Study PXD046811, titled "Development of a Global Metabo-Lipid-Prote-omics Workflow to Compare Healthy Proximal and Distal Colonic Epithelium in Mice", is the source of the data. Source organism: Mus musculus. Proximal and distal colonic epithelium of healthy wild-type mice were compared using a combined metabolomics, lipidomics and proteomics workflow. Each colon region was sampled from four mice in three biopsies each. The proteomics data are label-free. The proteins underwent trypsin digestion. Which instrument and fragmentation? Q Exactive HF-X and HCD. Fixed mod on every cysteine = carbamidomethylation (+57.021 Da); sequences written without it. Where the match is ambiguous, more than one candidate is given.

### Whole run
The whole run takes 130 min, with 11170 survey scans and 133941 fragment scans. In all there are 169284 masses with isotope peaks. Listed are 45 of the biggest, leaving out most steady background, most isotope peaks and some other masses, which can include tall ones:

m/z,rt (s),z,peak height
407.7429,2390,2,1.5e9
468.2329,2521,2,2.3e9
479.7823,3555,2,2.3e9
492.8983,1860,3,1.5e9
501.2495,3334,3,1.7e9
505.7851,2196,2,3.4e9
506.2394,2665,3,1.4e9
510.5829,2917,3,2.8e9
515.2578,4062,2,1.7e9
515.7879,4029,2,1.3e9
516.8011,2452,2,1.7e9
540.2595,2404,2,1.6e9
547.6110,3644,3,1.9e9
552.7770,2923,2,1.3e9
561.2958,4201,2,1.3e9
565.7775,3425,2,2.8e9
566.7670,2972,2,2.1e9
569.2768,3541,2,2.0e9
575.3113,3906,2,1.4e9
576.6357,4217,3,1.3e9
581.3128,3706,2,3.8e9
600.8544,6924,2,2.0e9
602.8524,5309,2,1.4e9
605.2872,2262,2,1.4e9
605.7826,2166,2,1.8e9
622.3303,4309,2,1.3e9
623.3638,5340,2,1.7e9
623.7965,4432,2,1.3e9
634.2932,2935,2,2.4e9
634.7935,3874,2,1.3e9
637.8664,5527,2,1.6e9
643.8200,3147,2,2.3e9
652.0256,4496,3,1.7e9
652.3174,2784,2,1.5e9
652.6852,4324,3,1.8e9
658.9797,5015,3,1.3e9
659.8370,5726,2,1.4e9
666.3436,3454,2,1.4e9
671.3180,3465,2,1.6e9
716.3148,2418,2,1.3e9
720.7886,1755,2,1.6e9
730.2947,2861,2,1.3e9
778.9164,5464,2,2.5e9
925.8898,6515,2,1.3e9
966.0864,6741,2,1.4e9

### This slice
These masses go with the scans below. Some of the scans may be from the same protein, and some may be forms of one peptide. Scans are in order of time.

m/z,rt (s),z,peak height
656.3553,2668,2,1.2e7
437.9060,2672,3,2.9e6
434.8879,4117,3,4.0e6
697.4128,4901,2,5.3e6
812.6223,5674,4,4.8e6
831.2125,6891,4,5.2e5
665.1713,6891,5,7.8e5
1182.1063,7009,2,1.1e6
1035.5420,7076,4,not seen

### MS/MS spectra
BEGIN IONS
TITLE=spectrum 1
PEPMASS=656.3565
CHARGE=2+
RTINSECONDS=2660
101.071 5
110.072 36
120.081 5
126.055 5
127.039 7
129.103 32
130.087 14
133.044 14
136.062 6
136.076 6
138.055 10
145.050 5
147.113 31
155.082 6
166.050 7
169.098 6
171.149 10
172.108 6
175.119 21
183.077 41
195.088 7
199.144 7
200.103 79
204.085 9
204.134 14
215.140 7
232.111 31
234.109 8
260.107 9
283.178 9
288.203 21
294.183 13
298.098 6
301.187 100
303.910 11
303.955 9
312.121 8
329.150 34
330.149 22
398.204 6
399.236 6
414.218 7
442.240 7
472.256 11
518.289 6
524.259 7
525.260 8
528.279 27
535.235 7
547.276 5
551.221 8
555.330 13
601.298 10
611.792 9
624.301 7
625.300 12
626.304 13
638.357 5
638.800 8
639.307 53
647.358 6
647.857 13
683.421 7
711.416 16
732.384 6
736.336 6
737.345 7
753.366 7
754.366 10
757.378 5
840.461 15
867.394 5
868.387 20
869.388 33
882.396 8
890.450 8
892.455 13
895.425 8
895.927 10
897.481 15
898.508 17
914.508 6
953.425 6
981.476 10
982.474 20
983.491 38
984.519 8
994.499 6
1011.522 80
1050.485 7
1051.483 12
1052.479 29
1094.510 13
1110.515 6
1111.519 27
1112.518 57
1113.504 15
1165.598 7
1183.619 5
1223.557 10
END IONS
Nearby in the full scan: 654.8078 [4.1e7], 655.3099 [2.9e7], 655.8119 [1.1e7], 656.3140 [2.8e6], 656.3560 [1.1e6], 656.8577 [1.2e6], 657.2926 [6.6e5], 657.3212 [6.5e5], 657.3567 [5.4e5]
Match: RGDIIGVEGNPGK, probability 0.99
Assigned peaks: y3 (301.187) | b10 (1011.522) | y1-H2O (129.103) | y1 (147.113) | b7 (711.416) | b8 (840.461) | b9 (897.481) | y1-NH3 (130.087) | y2 (204.134) | b5 (555.330) | y5 (472.256) | y6 (601.298) | y3-H2O (283.178) | b4 (442.240) | b12 (1165.598) | a7 (683.421) | b10-NH3 (994.499) | y4-NH3 (398.204) | y8 (757.378)

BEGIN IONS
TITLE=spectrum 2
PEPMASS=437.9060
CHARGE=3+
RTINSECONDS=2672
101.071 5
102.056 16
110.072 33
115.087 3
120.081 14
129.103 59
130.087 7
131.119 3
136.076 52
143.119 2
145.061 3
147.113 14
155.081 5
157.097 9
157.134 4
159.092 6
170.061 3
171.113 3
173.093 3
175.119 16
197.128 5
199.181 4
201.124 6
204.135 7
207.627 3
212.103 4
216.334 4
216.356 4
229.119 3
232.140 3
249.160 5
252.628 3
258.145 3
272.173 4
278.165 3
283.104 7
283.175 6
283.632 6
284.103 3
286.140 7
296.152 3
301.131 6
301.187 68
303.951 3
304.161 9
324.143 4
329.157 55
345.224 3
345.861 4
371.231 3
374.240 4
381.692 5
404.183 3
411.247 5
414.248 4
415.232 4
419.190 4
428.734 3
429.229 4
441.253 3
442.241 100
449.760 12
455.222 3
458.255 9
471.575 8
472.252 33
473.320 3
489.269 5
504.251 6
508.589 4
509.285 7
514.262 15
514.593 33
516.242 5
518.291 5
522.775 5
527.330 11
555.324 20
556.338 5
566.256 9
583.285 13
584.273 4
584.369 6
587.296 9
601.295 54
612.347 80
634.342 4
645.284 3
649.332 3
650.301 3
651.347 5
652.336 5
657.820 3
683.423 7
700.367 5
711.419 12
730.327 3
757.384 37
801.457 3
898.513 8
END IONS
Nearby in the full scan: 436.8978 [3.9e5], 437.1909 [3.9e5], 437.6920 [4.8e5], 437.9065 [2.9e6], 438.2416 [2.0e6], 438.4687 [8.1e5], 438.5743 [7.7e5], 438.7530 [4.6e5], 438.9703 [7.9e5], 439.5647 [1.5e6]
The same neutral mass as scan 1, at another charge and at about the same time. Shared peaks include scan 1's b5, b7, y1, y2, y3, y5, y6 and y8.
Match: RGDIIGVEGNPGK, probability 0.99
Assigned peaks: b4 (442.241) | b6 (612.347) | y3 (301.187) | y1-H2O (129.103) | b3 (329.157) | y6 (601.295) | y8 (757.384) | y5 (472.252) | b5 (555.324) | Imm-E (102.056) | y1 (147.113) | y6-H2O (583.285) | b7 (711.419) | a5 (527.330) | int. GV (157.097) | int. GDI (286.140) | a7 (683.423) | y2 (204.135) | y1-NH3 (130.087) | int. DI-CO (201.124) | y3-H2O (283.175) | y7 (700.367) | int. PG (155.081) | int. NP (212.103) | y4 (415.232) | a4 (414.248) | y6-NH3 (584.273) | b5++ (278.165) | int. DI (229.119) | y5-NH3 (455.222) | int. IG (171.113) | int. IG-CO (143.119)

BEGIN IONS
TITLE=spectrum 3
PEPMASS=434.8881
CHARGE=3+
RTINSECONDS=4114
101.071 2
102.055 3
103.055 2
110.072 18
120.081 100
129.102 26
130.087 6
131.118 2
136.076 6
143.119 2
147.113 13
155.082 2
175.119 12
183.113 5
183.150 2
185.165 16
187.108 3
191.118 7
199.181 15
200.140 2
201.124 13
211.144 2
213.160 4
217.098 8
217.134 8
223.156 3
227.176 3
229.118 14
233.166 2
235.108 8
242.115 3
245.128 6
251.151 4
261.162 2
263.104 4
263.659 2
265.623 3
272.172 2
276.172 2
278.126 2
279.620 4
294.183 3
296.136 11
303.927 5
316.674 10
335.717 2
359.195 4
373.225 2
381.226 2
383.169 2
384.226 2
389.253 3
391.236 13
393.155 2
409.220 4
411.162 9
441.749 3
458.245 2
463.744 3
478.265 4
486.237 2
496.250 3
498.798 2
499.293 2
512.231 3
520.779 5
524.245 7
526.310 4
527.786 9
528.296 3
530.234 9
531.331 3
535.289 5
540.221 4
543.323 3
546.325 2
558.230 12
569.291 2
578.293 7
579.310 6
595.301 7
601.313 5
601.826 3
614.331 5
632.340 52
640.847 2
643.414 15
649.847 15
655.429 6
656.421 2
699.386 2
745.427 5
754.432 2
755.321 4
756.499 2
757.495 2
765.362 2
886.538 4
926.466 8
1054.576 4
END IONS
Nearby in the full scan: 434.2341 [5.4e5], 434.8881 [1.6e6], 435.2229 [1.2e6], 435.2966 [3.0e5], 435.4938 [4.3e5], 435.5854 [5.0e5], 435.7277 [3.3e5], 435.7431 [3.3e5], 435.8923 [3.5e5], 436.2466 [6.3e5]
Match: no reliable match

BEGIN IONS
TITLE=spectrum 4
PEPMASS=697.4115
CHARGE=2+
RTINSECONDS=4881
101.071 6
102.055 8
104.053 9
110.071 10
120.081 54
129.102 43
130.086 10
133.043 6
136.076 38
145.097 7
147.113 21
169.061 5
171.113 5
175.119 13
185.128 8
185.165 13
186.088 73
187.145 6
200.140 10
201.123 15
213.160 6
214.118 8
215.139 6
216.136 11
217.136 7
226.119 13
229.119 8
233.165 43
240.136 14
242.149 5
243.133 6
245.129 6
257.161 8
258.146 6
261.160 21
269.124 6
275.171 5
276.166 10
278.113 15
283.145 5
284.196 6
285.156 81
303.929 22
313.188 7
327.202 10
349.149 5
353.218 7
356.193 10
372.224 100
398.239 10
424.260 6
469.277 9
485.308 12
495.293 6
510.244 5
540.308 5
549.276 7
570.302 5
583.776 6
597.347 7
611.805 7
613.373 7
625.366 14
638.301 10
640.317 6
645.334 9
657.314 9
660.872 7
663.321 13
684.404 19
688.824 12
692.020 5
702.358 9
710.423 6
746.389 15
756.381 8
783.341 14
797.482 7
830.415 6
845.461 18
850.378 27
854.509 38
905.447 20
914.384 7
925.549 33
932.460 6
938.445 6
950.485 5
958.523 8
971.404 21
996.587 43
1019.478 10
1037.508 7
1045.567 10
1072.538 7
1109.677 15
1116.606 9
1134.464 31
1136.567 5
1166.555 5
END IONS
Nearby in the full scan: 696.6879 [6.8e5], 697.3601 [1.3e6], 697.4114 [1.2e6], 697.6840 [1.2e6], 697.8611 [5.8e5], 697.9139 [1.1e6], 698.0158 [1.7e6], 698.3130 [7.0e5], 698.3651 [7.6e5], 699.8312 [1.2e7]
Match: ANVIAAGLAQIPQK, probability 0.99
Assigned peaks: y3 (372.224) | b3 (285.156) | b2 (186.088) | y1-H2O (129.102) | y10 (996.587) | y8 (854.509) | y9 (925.549) | y1 (147.113) | y6 (684.404) | y11 (1109.677) | y4 (485.308) | b4 (398.239) | y1-NH3 (130.086) | int. NVI (327.202) | b5 (469.277) | a3 (257.161) | y5 (613.373) | y7 (797.482) | int. LAQ (313.188) | y2-NH3 (258.146) | int. VIA (284.196) | b8 (710.423) | Imm-Q (101.071) | b6 (540.308) | y2 (275.171) | int. AGL (242.149) | b2-NH3 (169.061)
Probably co-isolated: LFYGMSSEMAMK [z=2] - b2 (261.160) | y7 (783.341) | y8 (914.384) | y9 (971.404) | y10 (1134.464)

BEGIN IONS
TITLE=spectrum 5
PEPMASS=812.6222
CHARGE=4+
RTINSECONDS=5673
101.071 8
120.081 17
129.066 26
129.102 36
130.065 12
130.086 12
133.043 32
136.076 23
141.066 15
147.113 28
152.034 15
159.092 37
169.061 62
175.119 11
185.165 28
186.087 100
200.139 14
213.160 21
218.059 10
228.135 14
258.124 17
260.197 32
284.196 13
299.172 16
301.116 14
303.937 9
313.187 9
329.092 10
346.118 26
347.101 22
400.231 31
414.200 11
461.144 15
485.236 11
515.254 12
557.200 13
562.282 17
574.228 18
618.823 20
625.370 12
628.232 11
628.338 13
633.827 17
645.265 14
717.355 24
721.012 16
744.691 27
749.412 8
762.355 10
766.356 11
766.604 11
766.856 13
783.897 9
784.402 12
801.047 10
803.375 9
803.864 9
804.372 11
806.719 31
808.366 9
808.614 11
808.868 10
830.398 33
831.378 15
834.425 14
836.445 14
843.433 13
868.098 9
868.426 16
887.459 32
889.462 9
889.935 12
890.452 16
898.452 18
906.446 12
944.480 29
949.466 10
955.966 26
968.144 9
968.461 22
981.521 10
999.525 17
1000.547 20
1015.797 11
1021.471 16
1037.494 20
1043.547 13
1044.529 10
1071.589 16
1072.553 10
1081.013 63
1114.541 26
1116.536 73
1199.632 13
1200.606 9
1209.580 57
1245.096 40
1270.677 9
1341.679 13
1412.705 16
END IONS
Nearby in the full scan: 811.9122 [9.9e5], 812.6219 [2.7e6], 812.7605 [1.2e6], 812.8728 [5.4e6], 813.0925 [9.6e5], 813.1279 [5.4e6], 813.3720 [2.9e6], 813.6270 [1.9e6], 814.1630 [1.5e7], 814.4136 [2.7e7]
Match: GQCGENLAWASYDQTGKDVADRWYSEIK, probability 0.99
Assigned peaks: b2 (186.087) | y19++ (1116.536) | y18++ (1081.013) | b2-NH3 (169.061) | y20++ (1209.580) | y21++ (1245.096) | Imm-W (159.092) | y1-H2O (129.102) | y21+++ (830.398) | y2 (260.197) | Imm-C(cam) (133.043) | y20+++ (806.719) | y1 (147.113) | y19+++ (744.691) | b3 (346.118) | y16++ (955.966) | Imm-Y (136.076) | int. CGE (347.101) | y17++ (1037.494) | y15++ (898.452) | y10++ (633.827) | int. AW (258.124) | int. NLA (299.172) | y18+++ (721.012) | y22+++ iso1 (868.426) | y26+++ (1021.471) | int. CGEN (461.144) | int. NL (228.135) | y14++ (834.425) | int. NL-CO (200.139) | int. GEN (301.116) | y26++++ iso2 (766.856) | y13++ iso1 (784.402) | y15-NH3++ (889.935) | y1-NH3 (130.086) | y26++++ (766.356) | int. GENL (414.200) | y26++++ iso1 (766.604) | int. CG (218.059) | b3-NH3 (329.092) | y7 (981.521) | y13++ (783.897) | b22+++ (808.366) | y22+++ (868.098) | Imm-Q (101.071)
Probably co-isolated: VIANLDYSDFQIVK [z=2] - b2 (213.160) | b3 (284.196) | y9 (1114.541) | y11 (1341.679) | y12 (1412.705)

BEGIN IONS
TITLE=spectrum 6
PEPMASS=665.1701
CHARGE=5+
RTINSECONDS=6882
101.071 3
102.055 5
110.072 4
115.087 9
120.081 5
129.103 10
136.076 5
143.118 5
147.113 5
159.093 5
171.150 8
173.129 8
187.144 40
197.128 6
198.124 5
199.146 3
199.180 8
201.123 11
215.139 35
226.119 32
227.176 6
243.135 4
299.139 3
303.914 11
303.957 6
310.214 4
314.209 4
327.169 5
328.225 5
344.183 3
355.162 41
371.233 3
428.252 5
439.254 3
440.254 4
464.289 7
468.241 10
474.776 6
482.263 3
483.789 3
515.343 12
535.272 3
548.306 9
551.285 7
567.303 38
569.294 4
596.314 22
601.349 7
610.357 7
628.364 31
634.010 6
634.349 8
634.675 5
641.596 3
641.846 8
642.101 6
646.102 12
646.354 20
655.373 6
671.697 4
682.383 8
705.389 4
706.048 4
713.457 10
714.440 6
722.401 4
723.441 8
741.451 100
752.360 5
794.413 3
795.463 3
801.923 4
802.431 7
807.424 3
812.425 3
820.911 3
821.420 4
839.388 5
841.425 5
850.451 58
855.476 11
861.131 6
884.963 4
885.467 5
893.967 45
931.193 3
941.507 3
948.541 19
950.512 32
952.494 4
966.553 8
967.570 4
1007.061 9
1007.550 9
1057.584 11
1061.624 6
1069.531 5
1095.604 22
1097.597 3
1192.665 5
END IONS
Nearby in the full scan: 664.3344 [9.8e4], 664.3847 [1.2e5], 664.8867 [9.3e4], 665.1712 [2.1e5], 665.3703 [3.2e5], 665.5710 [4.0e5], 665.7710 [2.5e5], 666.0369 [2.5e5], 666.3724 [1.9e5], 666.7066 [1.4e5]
Match: KGELSIIPQEITLLSPCLHMLPHLHFGLK, probability 0.99
Assigned peaks: b7 (741.451) | y14++ (850.451) | y15++ (893.967) | int. PQE (355.162) | int. IT-CO (187.144) | y14+++ (567.303) | int. IT (215.139) | y16++ (950.512) | int. PQ (226.119) | b6 (628.364) | y15+++ (596.314) | b10 (1095.604) | y8 (948.541) | y5+++ (201.123) | y18++ (1057.584) | y1-H2O (129.103) | a7 (713.457) | y17++ (1007.061) | b10++ (548.306) | y16+++ iso1 (634.349) | b7-H2O (723.441) | int. II-CO (199.180) | int. PQEITL (682.383) | b9 (966.553) | y13++ iso1 (802.431) | y5 (601.349) | y4 (464.289) | b6-H2O (610.357) | y6 (714.440) | int. IT-H2O (197.128) | int. II (227.176) | y8++ (474.776) | y16+++ (634.010) | b12++ (655.373) | y9 (1061.624) | y22+++ (861.131) | y1 (147.113) | Imm-E (102.055) | b4 (428.252) | y10 (1192.665) | int. PCLHML (752.360) | int. PQ-CO (198.124) | y15-NH3++ (885.467) | int. ITL (328.225) | Imm-F (120.081) | y17+++ (671.697) | y18+++ (705.389) | int. ITL-H2O (310.214) | Imm-H (110.072) | y15-H2O++ (884.963) | y13++ (801.923) | int. LSI (314.209) | int. PQEIT (569.294) | int. EL (243.135) | b9++ (483.789) | int. EIT (344.183) | Imm-Q (101.071) | b7++ (371.233) | y16-H2O++ (941.507)

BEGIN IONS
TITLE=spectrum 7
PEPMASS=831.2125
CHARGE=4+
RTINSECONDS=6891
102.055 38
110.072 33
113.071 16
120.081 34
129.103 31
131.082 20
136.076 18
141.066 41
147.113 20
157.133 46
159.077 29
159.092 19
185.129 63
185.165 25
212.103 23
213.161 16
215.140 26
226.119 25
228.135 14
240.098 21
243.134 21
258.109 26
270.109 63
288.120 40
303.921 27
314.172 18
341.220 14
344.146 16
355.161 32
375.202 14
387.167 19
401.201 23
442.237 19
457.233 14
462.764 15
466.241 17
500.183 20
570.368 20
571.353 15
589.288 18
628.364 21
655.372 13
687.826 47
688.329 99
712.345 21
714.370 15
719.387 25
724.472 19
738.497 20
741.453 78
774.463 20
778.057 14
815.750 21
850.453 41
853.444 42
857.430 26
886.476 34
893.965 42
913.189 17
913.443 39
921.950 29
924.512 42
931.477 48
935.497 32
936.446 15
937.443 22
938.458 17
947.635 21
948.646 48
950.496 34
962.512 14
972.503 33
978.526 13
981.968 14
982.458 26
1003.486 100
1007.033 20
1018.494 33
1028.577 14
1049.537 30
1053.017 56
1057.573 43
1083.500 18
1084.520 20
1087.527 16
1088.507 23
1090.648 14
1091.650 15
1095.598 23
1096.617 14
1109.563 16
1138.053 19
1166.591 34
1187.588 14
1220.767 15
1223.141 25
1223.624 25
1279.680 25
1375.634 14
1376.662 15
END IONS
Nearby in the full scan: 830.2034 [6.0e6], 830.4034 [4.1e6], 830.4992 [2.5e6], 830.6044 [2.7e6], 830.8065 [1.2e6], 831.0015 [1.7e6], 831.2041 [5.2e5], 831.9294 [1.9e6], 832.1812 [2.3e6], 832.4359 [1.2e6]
Same neutral mass as scan 6, in a different charge state and at about the same time. The peaks in common include that scan's b7, b10, b12++, y1, y14++, y15++, y16++ and y18++.
Match: KGELSIIPQEITLLSPCLHMLPHLHFGLK, probability 0.90
Assigned peaks: b7 (741.453) | y18++ (1057.573) | y15++ (893.965) | y14++ (850.453) | Imm-E (102.055) | Imm-F (120.081) | y16++ (950.496) | Imm-H (110.072) | y1-H2O (129.103) | b10 (1095.598) | b6 (628.364) | y1 (147.113) | y17++ (1007.033) | b12++ (655.372)

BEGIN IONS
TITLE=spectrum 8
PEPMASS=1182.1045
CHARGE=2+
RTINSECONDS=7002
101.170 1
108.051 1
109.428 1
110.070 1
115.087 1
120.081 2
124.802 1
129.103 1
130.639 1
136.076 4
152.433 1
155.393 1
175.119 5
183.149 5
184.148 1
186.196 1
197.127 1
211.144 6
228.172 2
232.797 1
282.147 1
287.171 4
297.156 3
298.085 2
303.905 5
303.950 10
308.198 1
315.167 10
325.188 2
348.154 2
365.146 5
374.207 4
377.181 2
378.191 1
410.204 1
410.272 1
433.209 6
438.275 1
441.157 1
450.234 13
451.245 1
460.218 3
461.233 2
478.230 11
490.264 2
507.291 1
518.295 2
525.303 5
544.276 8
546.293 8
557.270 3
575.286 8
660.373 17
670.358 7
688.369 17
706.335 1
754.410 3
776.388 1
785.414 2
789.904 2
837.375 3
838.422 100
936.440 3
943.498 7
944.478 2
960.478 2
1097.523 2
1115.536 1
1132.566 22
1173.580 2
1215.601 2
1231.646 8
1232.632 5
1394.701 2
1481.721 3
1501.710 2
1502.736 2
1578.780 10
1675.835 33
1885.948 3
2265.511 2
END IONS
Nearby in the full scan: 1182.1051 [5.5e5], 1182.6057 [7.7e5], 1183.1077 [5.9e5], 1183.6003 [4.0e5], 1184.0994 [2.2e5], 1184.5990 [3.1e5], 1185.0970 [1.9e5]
Match: YSGGLPLPPSYVPVVMSELSDR, probability 0.99
Assigned peaks: y15++ (838.422) | y15 (1675.835) | b11 (1132.566) | b7 (688.369) | a7 (660.373) | a5 (450.234) | b5 (478.230) | int. SGGL (315.167) | y14 (1578.780) | int. PPSYV (544.276) | b12 (1231.646) | b6 (575.286) | y17++ (943.498) | b7-H2O (670.358) | int. LP (211.144) | y1 (175.119) | b4 (365.146) | int. LP-CO (183.149) | Imm-Y (136.076) | y17 (1885.948) | b5-H2O (460.218) | y8 (936.440) | b6-H2O (557.270) | y7 (837.375) | y13 (1481.721) | y4 (490.264) | y3 (377.181) | y14++ (789.904) | p-NH3++ (1173.580) | y12 (1394.701) | b8 (785.414) | int. GGLP (325.188) | int. PSY (348.154) | int. PLP (308.198) | y10-NH3 (1115.536) | y6 (706.335) | int. VP (197.127) | int. PPS (282.147)

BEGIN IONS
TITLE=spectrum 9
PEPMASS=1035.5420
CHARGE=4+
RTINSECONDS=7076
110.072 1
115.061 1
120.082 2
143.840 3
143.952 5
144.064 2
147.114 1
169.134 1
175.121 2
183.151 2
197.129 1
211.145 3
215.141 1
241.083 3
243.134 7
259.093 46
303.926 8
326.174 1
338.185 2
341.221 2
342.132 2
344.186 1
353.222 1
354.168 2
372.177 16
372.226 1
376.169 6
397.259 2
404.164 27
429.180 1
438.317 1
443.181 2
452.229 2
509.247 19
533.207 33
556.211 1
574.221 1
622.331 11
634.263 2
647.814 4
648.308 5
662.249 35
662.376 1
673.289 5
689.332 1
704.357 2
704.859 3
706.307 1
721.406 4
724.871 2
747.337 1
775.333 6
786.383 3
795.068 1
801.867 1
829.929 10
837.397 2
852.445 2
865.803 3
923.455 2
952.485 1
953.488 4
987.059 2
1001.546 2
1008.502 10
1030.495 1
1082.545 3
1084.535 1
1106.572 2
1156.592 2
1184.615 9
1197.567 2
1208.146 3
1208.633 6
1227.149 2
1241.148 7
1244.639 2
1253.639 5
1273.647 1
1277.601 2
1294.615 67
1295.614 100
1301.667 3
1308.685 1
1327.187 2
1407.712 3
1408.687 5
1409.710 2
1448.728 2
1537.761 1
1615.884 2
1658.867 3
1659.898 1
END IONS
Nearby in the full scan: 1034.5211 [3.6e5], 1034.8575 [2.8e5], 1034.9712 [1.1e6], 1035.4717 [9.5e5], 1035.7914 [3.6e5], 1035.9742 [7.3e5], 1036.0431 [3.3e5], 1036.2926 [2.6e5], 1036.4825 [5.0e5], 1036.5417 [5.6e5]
Match: AFITHGGTNGIYEAIYHGIPVVGIPLFGDQYDNIVHLK, probability 0.90
Assigned peaks: y14++ (829.929) | b19++ (1008.502) | b23++ (1184.615) | b24++ (1241.148) | y11 (1301.667) | y14 (1658.867) | y8 (1001.546) | b21++ (1106.572) | y12 (1448.728) | y3 (397.259) | Imm-F (120.082) | y12++ (724.871) | b17++ (923.455) | y10 (1244.639) | Imm-H (110.072) | y1 (147.114)

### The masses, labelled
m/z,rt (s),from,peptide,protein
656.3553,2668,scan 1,RGDIIGVEGNPGK,Kars1
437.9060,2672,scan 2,RGDIIGVEGNPGK,Kars1
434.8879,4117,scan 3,unassigned,-
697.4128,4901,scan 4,ANVIAAGLAQIPQK,Ugt2b34
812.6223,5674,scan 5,GQCGENLAWASYDQTGKDVADRWYSEIK,Glipr2
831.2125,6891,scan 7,KGELSIIPQEITLLSPCLHMLPHLHFGLK,Kars1
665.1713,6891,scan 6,KGELSIIPQEITLLSPCLHMLPHLHFGLK,Kars1
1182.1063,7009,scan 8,YSGGLPLPPSYVPVVMSELSDR,Ugt2b34
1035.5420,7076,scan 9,AFITHGGTNGIYEAIYHGIPVVGIPLFGDQYDNIVHLK,Ugt2b34

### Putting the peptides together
- Scans 1, 2, 6 and 7: 2 peptides of Lysine--tRNA ligase (Kars1, Q99MN1). These scans cover residues 176-188 and 191-219 of its 595 residues.
- Scans 4, 8 and 9: 3 peptides of UDP-glucuronosyltransferase (Ugt2b34, Q8K154). These scans cover residues 186-207, 324-337 and 373-410 of its 532 residues.